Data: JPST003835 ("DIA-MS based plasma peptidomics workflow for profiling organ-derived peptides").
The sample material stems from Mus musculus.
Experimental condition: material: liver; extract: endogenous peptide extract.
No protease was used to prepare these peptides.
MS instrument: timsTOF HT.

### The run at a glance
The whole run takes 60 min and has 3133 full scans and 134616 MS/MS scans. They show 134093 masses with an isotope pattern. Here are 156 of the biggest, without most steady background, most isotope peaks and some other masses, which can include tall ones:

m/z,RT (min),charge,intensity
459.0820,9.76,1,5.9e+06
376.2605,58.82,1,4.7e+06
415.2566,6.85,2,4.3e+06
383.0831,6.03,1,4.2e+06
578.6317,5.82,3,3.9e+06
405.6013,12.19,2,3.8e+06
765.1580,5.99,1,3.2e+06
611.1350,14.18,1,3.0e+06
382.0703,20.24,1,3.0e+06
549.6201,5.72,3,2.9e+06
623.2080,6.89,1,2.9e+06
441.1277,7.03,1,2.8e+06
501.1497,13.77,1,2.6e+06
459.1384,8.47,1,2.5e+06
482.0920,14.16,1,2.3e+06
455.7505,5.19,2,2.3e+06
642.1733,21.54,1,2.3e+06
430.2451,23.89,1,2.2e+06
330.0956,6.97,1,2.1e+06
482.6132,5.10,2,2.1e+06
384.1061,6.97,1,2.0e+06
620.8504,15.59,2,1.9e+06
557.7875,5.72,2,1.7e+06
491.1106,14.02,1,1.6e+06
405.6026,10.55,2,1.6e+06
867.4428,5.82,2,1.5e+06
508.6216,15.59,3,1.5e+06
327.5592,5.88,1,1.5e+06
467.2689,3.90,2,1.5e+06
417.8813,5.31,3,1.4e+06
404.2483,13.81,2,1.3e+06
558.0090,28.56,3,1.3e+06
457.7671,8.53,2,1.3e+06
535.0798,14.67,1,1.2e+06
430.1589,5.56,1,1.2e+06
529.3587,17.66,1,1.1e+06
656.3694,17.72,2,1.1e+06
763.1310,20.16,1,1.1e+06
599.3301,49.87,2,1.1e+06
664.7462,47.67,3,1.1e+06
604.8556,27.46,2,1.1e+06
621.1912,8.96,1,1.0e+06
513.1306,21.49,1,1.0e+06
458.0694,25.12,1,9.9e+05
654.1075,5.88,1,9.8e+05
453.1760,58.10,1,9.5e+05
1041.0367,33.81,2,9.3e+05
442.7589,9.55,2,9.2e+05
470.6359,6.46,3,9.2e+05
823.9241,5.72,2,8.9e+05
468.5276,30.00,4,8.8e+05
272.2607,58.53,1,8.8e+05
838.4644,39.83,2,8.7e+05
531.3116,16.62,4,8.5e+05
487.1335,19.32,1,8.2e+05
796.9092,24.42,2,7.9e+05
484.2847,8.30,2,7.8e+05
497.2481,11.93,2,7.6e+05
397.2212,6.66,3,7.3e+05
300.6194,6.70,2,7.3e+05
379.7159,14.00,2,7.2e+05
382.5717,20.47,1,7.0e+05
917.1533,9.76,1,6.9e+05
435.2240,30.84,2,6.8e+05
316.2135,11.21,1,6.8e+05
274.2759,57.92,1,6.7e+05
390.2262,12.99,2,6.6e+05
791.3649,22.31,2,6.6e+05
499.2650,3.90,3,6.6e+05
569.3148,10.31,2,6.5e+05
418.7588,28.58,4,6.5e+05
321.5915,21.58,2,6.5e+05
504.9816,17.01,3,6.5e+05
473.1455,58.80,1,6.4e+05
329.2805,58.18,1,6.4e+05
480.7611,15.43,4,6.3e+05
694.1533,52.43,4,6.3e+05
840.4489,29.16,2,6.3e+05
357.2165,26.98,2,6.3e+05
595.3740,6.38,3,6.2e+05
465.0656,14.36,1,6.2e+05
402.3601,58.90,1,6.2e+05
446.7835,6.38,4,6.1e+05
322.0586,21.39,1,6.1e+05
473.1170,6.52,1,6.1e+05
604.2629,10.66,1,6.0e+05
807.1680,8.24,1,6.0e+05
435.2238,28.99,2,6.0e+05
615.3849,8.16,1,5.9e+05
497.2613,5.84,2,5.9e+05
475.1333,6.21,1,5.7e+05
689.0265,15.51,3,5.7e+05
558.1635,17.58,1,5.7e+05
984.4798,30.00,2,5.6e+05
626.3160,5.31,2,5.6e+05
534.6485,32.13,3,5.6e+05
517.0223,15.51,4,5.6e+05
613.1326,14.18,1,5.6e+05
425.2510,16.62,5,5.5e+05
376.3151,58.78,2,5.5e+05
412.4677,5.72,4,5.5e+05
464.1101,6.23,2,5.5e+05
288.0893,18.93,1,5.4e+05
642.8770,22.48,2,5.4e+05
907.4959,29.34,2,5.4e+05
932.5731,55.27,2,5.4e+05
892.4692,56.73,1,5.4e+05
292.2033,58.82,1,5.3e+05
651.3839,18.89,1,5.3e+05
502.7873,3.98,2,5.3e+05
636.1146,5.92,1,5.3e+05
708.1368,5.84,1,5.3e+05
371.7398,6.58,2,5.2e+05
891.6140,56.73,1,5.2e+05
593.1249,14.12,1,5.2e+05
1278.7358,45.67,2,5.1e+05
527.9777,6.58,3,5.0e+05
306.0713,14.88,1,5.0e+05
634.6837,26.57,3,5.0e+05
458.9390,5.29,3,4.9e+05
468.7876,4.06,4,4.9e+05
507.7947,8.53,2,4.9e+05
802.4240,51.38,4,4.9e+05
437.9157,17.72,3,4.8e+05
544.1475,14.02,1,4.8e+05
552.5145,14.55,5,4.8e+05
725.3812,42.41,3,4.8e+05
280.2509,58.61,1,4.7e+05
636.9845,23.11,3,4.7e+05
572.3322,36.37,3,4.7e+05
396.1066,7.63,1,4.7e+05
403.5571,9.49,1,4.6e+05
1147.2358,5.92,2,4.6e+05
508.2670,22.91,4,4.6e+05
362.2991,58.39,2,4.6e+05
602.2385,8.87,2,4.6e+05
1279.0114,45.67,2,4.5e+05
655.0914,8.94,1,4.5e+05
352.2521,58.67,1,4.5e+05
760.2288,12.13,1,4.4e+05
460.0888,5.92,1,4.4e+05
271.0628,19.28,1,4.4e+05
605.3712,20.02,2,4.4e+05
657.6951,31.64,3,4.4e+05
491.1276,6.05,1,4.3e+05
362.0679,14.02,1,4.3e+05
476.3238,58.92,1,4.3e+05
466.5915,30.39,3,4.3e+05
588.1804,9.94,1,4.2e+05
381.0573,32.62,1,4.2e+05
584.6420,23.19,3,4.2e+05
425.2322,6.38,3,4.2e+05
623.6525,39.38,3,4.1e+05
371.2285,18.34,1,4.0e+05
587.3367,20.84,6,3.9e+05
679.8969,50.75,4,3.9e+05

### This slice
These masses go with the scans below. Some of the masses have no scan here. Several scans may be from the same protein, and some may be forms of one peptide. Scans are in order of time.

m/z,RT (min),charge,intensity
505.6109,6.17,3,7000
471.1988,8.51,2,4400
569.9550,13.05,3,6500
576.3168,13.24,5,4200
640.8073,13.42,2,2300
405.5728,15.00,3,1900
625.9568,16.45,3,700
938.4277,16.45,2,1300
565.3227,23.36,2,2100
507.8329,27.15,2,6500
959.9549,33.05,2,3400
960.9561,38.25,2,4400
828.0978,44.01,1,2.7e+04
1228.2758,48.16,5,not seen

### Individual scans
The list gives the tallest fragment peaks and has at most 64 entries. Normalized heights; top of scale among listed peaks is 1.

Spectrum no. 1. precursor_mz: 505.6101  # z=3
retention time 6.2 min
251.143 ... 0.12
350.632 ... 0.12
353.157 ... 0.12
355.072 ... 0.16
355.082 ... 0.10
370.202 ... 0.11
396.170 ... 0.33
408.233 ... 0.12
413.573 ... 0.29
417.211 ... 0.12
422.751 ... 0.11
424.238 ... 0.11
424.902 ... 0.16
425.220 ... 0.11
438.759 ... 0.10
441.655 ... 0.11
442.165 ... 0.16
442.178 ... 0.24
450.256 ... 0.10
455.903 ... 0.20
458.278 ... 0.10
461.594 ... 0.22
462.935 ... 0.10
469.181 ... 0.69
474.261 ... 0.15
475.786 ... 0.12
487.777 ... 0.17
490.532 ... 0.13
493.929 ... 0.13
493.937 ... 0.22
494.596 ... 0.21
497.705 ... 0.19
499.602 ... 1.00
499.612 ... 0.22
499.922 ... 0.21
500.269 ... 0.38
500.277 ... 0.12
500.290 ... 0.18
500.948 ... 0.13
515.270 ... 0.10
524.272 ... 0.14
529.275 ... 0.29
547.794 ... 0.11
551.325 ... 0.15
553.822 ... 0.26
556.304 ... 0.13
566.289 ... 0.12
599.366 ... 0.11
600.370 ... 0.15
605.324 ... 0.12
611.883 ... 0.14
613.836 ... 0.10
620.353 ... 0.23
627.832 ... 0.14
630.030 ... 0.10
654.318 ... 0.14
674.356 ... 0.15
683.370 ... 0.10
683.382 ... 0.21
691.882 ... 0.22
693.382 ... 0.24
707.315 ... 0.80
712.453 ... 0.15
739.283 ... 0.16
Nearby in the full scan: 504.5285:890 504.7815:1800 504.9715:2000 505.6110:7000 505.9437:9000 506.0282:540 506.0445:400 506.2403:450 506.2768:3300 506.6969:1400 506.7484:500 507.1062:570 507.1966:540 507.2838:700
Peptide candidates:
#1 EFHKEITARAAKN 90%
Interpreted peaks: 422.751 is y8^2+, 551.325 is y10^2+, 413.573 is y11^3+, 693.382 is y12^2+, 627.832 is b11^2+, 691.882 is b12^2+, 396.170 is b3-H2O, 524.272 is b4-H2O, 547.794 is b9-H2O^2+, 683.370 is b12-NH3^2+, 499.602 is prec-H2O^3+, 499.922 is prec-NH3^3+

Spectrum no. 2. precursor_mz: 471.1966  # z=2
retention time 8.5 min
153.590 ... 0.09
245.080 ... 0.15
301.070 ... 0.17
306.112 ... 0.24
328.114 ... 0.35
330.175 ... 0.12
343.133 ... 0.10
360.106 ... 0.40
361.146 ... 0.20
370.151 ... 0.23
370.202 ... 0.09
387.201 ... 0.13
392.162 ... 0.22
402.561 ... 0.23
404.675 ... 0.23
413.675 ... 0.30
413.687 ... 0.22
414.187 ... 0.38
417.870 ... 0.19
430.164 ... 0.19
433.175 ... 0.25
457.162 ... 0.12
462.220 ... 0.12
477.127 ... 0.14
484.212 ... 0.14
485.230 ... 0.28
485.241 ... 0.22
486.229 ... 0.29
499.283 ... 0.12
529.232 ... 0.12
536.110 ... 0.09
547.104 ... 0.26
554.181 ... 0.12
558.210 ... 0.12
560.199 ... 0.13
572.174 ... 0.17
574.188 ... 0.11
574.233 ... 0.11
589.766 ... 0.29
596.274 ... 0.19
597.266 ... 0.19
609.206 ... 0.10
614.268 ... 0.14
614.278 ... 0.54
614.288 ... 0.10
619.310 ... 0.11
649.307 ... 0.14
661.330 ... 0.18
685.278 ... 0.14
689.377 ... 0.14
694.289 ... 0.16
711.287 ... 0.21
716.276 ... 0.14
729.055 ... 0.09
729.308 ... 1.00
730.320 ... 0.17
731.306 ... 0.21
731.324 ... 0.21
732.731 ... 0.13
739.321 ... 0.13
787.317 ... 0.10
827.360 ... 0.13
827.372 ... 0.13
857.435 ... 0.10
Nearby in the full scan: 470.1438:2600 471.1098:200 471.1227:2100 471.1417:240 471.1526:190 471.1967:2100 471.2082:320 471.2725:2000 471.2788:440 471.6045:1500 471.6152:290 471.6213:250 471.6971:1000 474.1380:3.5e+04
Peptide candidates:
#1 DPDEDLTH 99%
Interpreted peaks: 370.202 is y3, 485.241 is y4, 614.278 is y5, 729.308 is y6, 413.687 is y7^2+, 328.114 is b3, 457.162 is b4, 572.174 is b5, 685.278 is b6, 596.274 is y5-H2O, 711.287 is y6-H2O, 404.675 is y7-H2O^2+, 554.181 is b5-H2O, 360.106 is internal DED

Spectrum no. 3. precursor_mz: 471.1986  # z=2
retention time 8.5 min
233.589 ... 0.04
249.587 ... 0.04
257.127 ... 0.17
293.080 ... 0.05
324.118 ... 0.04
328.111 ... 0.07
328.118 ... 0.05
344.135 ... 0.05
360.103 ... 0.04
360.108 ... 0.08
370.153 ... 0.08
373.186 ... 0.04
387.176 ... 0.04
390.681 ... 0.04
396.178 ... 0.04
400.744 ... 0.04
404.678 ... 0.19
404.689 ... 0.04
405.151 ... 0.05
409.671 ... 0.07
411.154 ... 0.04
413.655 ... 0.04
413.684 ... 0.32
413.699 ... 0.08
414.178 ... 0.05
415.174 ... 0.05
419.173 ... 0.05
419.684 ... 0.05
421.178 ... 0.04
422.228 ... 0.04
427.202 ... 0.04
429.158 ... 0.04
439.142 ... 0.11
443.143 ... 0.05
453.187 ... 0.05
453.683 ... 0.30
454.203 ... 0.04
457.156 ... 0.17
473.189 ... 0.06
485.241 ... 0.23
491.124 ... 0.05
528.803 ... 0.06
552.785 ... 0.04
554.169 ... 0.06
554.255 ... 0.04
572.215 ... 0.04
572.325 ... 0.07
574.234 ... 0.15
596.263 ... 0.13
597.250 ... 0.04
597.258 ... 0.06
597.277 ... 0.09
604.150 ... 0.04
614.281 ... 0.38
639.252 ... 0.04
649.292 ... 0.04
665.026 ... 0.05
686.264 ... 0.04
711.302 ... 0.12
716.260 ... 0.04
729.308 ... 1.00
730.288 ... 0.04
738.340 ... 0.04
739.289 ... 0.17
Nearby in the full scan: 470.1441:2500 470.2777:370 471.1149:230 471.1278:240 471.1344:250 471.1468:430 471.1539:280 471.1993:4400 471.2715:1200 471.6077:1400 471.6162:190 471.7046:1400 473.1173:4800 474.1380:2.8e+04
The same precursor as scan 2 and at about the same time. Shared peaks include scan 2's b3, b4, y4, y5, y6 and y7^2+.
Peptide candidates:
#1 DPDEDLTH 99%
Interpreted peaks: 257.127 is y2, 485.241 is y4, 614.281 is y5, 729.308 is y6, 413.684 is y7^2+, 328.111 is b3, 457.156 is b4, 596.263 is y5-H2O, 711.302 is y6-H2O, 404.678 is y7-H2O^2+, 439.142 is b4-H2O, 554.169 is b5-H2O, 360.103 is internal DED, 473.189 is internal DEDL

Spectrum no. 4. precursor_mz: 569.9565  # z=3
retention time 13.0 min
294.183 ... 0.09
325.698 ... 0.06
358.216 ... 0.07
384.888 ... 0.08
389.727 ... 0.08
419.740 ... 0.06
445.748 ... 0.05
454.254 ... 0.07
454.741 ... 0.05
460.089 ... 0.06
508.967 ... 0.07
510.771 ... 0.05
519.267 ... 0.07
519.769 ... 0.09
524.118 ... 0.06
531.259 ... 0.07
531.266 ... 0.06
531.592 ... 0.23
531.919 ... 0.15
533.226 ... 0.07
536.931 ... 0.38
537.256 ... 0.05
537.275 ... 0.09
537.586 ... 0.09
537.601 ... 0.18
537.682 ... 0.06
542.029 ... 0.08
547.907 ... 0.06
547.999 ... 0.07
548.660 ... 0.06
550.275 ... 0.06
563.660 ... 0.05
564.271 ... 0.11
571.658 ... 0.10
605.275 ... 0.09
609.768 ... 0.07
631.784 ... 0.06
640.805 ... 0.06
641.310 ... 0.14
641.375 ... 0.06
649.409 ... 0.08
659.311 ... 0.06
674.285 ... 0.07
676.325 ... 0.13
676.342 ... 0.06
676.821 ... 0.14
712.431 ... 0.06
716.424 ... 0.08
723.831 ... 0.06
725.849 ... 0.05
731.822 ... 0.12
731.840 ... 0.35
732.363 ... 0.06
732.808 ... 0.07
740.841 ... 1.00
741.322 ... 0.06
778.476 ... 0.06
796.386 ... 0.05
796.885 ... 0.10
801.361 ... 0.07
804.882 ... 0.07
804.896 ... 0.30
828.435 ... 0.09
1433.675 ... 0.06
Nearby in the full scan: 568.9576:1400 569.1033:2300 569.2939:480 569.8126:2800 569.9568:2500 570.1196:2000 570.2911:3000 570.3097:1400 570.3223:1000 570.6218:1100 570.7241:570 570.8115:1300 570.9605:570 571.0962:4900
Peptide candidates:
#1 VKEAEDEEEKNLFK 99%
Interpreted peaks: 294.183 is y2, 649.409 is y5, 389.727 is y6^2+, 454.254 is y7^2+, 640.805 is y10^2+, 676.325 is y11^2+, 740.841 is y12^2+, 804.896 is y13^2+, 536.931 is y13^3+, 801.361 is b7, 731.840 is y12-H2O^2+, 796.386 is y13-NH3^2+, 564.271 is prec-NH3^3+, 676.821 is y11^2+ isotope, 796.885 is y13-NH3^2+ isotope

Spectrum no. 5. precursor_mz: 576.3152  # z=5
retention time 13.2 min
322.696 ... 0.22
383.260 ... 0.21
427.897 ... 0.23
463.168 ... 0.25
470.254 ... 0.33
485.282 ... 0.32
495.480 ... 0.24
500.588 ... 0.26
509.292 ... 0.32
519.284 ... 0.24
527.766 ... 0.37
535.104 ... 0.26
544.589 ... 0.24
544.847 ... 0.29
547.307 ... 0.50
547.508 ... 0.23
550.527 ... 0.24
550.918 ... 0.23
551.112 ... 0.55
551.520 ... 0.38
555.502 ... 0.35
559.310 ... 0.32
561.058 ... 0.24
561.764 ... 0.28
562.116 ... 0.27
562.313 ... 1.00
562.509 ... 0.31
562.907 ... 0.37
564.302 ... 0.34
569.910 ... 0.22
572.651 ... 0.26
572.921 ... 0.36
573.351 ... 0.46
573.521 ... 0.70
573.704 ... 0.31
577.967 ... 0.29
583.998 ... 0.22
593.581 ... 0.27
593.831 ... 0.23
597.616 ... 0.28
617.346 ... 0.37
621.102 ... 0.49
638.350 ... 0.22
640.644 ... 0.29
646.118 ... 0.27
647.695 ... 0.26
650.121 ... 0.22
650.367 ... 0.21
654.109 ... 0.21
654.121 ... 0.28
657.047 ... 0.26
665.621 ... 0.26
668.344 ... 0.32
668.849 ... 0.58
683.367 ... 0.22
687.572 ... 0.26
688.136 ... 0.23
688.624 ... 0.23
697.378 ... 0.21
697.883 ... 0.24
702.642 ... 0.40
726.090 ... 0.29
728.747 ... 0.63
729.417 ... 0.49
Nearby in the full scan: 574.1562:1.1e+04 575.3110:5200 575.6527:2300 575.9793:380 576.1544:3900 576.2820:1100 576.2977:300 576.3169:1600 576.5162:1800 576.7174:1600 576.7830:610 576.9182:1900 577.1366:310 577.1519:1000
Peptide candidates:
#1 AGHNKWSKVRHIKGPKDMERSRIF 60%
#2 something unlisted 40%
Interpreted peaks: 668.344 is y11^2+, 657.047 is y16^3+, 728.747 is y18^3+, 572.921 is prec-NH3^5+

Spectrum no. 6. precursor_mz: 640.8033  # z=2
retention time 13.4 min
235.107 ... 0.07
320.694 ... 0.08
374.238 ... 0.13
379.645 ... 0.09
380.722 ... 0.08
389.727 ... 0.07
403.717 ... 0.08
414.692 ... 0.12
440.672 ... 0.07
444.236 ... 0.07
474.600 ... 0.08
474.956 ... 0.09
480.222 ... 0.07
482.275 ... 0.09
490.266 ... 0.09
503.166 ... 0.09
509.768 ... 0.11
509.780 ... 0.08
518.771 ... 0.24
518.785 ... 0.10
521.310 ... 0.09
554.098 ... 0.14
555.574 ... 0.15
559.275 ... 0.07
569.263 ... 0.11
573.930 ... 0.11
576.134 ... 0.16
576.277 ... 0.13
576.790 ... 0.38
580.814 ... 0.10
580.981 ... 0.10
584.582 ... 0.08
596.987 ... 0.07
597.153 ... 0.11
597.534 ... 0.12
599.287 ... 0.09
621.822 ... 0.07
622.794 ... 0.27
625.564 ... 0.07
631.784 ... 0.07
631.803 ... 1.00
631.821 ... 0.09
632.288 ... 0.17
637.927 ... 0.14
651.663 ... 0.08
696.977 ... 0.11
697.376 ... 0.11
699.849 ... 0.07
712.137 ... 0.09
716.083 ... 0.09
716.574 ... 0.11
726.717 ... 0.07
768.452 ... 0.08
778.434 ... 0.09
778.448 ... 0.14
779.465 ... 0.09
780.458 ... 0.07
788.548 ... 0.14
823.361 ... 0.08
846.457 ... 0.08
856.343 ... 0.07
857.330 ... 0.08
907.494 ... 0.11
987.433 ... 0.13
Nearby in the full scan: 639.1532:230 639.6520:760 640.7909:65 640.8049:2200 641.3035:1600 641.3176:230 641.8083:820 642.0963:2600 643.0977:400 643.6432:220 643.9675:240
Peptide candidates:
#1 EDEEEKNLFK 99%
Interpreted peaks: 521.310 is y4, 778.448 is y6, 389.727 is y6^2+, 907.494 is y7, 518.771 is y8^2+, 576.277 is y9^2+, 503.166 is b4, 987.433 is b8, 380.722 is y6-H2O^2+, 509.768 is y8-H2O^2+, 856.343 is b7-H2O, 857.330 is b7-NH3, 631.803 is prec-H2O^2+, 632.288 is prec-NH3^2+

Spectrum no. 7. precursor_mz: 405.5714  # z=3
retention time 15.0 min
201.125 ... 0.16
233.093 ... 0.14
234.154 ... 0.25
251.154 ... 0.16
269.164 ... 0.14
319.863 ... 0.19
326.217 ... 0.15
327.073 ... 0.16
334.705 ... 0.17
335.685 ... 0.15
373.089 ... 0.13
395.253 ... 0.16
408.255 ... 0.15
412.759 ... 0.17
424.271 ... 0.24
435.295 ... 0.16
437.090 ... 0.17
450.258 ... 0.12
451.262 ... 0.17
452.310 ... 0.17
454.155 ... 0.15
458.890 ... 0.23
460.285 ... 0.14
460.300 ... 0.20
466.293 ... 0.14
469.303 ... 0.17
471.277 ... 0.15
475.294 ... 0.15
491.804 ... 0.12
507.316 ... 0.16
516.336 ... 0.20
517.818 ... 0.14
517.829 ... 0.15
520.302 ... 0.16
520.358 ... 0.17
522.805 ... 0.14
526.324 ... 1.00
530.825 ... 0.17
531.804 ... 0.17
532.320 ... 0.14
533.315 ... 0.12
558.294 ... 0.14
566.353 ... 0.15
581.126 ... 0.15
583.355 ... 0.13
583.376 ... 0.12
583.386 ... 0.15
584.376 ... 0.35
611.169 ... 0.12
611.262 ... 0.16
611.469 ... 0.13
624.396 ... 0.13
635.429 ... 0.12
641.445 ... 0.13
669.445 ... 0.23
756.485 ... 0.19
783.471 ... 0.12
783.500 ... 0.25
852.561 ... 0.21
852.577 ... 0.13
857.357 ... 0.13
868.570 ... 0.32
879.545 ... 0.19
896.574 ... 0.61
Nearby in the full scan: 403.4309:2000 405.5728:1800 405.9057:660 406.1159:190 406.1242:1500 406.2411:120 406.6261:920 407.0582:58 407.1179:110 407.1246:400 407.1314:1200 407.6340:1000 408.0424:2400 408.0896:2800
Peptide candidates:
#1 YNIRAKSLLH 80%
#2 something unlisted 20%
Interpreted peaks: 269.164 is y2, 334.705 is y6^2+, 412.759 is y7^2+, 469.303 is y8^2+, 526.324 is y9^2+, 451.262 is y4-H2O, 460.300 is y8-H2O^2+, 517.818 is y9-NH3^2+

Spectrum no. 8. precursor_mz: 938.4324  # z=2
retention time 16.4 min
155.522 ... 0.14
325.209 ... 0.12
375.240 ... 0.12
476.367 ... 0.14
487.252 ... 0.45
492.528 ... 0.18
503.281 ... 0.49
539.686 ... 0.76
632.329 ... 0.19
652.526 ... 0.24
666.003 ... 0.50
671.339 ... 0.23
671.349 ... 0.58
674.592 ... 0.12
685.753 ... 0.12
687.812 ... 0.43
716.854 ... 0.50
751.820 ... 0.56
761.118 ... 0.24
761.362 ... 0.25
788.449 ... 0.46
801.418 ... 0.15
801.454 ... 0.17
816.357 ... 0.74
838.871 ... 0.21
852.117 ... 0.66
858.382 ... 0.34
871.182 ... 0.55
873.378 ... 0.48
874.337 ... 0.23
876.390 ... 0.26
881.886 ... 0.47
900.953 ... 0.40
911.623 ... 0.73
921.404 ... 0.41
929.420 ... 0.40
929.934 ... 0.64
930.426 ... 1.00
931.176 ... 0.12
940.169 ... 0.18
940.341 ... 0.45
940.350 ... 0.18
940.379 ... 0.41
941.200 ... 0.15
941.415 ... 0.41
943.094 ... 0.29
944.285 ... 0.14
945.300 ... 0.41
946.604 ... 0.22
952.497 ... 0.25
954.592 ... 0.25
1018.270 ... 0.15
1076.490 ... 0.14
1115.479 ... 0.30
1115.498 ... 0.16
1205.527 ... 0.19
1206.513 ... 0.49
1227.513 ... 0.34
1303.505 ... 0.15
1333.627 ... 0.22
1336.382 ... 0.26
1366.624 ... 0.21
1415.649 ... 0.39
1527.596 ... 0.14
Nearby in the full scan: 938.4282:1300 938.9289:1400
Peptide candidates:
#1 AGAEDVKEAEDEEEKNL 99%
Interpreted peaks: 503.281 is y4, 632.329 is y5, 761.362 is y6, 876.390 is y7, 1076.490 is y9, 1205.527 is y10, 1333.627 is y11, 716.854 is y12^2+, 838.871 is y14^2+, 671.339 is b7, 1115.479 is b11, 751.820 is b14^2+, 858.382 is y7-H2O, 1415.649 is y12-NH3, 1227.513 is b12-NH3, 929.420 is prec-H2O^2+, 929.934 is prec-NH3^2+

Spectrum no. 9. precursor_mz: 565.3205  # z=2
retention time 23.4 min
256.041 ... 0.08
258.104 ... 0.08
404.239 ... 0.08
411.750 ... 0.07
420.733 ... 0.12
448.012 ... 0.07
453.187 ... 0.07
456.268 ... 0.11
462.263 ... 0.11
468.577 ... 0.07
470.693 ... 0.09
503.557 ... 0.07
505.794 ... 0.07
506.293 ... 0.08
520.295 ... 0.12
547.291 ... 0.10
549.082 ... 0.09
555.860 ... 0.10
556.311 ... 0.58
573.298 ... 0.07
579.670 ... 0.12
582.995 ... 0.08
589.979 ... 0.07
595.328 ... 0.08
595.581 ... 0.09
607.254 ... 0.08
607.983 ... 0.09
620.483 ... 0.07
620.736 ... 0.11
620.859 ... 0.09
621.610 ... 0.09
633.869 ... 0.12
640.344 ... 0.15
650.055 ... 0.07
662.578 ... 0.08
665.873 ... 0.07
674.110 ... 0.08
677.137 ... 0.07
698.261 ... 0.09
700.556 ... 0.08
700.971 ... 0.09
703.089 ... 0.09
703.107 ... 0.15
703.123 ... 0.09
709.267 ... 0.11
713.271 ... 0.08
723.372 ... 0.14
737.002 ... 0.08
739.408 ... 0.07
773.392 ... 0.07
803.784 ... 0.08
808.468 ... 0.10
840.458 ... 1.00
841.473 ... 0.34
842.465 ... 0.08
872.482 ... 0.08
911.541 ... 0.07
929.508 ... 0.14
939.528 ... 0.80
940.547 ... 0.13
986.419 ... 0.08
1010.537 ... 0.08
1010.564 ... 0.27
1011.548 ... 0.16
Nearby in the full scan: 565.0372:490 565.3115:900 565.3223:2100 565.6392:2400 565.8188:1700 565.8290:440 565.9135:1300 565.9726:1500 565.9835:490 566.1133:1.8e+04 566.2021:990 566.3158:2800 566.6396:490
Peptide candidates:
#1 SLGPRITDVAT 99%
Interpreted peaks: 872.482 is y8, 929.508 is y9, 840.458 is b8, 420.733 is b8^2+, 939.528 is b9, 1010.564 is b10, 556.311 is prec-H2O^2+

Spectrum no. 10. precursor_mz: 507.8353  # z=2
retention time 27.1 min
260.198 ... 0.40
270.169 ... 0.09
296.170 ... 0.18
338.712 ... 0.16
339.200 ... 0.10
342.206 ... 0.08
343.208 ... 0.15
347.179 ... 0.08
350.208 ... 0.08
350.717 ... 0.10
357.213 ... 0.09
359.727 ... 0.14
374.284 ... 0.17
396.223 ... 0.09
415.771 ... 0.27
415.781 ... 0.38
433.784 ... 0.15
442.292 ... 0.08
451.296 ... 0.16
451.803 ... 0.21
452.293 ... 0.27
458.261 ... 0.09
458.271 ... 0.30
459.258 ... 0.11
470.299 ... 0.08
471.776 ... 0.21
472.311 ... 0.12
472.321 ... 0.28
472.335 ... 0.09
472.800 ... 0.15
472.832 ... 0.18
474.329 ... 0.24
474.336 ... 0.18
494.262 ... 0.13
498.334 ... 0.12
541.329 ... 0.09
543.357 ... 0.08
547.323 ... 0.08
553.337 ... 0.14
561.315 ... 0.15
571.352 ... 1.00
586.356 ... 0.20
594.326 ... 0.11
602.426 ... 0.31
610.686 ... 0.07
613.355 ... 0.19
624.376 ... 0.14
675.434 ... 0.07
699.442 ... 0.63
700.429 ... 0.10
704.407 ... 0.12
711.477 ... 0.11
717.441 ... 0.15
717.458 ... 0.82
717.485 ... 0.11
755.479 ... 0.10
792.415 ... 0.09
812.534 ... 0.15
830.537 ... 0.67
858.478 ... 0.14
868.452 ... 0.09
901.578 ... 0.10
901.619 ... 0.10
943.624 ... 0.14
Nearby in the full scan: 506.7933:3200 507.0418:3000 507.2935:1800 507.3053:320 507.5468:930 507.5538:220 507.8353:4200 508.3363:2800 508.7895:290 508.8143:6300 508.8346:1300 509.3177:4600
Peptide candidates:
#1 AIIDKTLKL 99%
Interpreted peaks: 260.198 is y2, 474.329 is y4, 602.426 is y5, 717.458 is y6, 830.537 is y7, 415.771 is y7^2+, 943.624 is y8, 472.311 is y8^2+, 541.329 is b5, 755.479 is b7, 442.292 is b8^2+, 699.442 is y6-H2O, 700.429 is y6-NH3, 350.717 is y6-NH3^2+, 812.534 is y7-H2O, 624.376 is b6-H2O, 342.206 is internal IID, 357.213 is internal IDK, 458.261 is internal IDKT, 470.299 is internal IIDK

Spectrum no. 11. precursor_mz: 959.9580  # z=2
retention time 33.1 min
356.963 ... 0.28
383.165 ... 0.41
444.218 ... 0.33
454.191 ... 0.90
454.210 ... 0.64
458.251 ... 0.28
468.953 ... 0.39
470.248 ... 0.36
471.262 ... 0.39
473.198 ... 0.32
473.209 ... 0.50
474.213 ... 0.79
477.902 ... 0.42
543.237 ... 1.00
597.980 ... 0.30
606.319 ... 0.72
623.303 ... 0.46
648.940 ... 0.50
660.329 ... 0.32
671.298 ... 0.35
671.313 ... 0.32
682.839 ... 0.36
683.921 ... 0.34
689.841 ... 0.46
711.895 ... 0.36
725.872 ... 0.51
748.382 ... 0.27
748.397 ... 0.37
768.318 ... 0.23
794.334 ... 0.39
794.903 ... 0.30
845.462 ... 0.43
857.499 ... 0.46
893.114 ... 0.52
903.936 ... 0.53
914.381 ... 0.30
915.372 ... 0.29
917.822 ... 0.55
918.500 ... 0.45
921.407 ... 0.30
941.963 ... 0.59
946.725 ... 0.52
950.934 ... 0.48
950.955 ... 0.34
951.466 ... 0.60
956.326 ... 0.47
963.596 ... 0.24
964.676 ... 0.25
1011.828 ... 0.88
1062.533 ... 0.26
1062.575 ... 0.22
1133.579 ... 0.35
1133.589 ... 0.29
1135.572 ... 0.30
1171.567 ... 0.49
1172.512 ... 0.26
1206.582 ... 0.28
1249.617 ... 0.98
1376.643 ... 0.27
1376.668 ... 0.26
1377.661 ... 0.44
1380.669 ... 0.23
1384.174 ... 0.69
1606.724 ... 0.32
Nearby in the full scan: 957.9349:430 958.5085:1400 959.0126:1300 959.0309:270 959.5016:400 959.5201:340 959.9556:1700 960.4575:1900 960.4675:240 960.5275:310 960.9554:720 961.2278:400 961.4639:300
Peptide candidates:
#1 [Acetyl]-AEASAAGADAGSAVAAHRFF 90%
Interpreted peaks: 606.319 is y4, 748.382 is y6, 918.500 is y8, 1062.533 is y10, 1133.589 is y11, 660.329 is y13^2+, 1376.668 is y14, 543.237 is b6, 671.298 is b8, 914.381 is b11, 454.191 is b5-H2O, 768.318 is b9-H2O, 950.955 is prec-H2O^2+, 1377.661 is y14 isotope

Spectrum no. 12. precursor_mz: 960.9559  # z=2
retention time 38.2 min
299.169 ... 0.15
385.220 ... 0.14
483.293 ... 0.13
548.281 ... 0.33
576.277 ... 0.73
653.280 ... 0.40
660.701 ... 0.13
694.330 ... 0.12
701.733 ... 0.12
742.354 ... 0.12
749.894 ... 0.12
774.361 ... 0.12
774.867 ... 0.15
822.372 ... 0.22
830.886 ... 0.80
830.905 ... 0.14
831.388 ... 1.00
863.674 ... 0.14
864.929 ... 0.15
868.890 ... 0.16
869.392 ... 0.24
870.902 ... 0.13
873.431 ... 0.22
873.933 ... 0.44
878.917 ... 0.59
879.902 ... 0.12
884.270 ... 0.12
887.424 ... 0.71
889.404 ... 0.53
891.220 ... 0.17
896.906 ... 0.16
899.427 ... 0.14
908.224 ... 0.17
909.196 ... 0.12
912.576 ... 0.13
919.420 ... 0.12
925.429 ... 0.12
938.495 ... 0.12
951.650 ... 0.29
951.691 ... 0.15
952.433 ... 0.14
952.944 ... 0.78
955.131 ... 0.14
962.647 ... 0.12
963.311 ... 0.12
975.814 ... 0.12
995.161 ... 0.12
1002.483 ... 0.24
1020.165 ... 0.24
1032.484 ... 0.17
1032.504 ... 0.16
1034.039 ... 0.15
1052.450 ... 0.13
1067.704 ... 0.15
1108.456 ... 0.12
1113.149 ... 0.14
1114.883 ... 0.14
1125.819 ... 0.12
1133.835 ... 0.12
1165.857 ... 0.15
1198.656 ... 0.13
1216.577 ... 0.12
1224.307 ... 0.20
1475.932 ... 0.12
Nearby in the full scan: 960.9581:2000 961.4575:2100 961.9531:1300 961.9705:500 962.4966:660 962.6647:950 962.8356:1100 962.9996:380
Peptide candidates:
#1 ALNNYEDVIHVYDNIE 99%
Interpreted peaks: 653.280 is y5, 889.404 is y7, 1002.483 is y8, 1216.577 is y10, 868.890 is y14^2+, 925.429 is y15^2+, 299.169 is b3, 576.277 is b5, 919.420 is b8, 1032.504 is b9, 830.886 is b14^2+, 887.424 is b15^2+, 822.372 is b14-NH3^2+, 878.917 is b15-NH3^2+, 548.281 is a5, 952.433 is prec-NH3^2+, 831.388 is b14^2+ isotope, 869.392 is y14^2+ isotope

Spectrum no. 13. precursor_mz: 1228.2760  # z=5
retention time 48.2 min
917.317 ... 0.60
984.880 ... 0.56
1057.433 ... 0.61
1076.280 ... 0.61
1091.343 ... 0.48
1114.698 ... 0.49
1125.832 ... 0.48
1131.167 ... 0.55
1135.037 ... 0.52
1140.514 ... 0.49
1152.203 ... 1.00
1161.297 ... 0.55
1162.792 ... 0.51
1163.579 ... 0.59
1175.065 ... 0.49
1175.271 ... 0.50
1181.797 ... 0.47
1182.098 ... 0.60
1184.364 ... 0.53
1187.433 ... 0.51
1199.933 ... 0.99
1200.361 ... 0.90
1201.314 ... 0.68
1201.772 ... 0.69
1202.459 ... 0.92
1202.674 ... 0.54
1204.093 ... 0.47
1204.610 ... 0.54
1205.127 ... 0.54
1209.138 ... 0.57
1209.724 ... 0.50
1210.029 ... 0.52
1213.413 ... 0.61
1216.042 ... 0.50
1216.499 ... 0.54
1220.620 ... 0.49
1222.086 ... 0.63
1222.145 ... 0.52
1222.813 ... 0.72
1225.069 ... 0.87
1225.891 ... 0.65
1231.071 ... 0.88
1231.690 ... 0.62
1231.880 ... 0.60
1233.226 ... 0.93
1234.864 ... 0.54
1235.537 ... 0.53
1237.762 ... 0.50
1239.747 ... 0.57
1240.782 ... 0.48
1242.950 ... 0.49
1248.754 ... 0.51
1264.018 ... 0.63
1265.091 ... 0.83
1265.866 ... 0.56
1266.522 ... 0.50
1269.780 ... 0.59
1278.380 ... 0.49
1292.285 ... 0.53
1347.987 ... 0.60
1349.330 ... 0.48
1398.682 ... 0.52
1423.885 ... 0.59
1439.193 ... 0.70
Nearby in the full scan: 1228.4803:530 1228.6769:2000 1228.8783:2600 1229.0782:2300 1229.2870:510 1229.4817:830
Peptide candidates: not identified

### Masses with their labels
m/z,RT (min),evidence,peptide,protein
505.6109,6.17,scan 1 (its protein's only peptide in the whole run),EFHKEITARAAKN,Ptpmt1 (rests on one peptide)
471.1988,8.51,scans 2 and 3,DPDEDLTH,TCAIM
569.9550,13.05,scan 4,VKEAEDEEEKNLFK,Taco1
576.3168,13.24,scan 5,AGHNKWSKVRHIKGPKDMERSRIF (uncertain),"Taco1, if the peptide is right"
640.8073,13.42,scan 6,EDEEEKNLFK,Taco1
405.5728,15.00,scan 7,YNIRAKSLLH (uncertain),"Slc27a2, if the peptide is right"
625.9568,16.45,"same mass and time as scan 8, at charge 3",AGAEDVKEAEDEEEKNL,Taco1
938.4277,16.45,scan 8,AGAEDVKEAEDEEEKNL,Taco1
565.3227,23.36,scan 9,SLGPRITDVAT,Usp8
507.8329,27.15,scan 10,AIIDKTLKL,Slc27a2
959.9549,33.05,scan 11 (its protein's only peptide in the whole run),[Acetyl]-AEASAAGADAGSAVAAHRFF,Rnf115 (rests on one peptide)
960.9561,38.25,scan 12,ALNNYEDVIHVYDNIE,Taco1
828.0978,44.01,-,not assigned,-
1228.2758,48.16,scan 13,not assigned,-

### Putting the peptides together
- Scans 4, 6, 8 and 12: 4 peptides of Translational activator of cytochrome c oxidase 1 (Taco1, Q8K0Z7). These scans cover residues 210-228 and 279-294 of its 294 residues. Scan 5 may belong here too.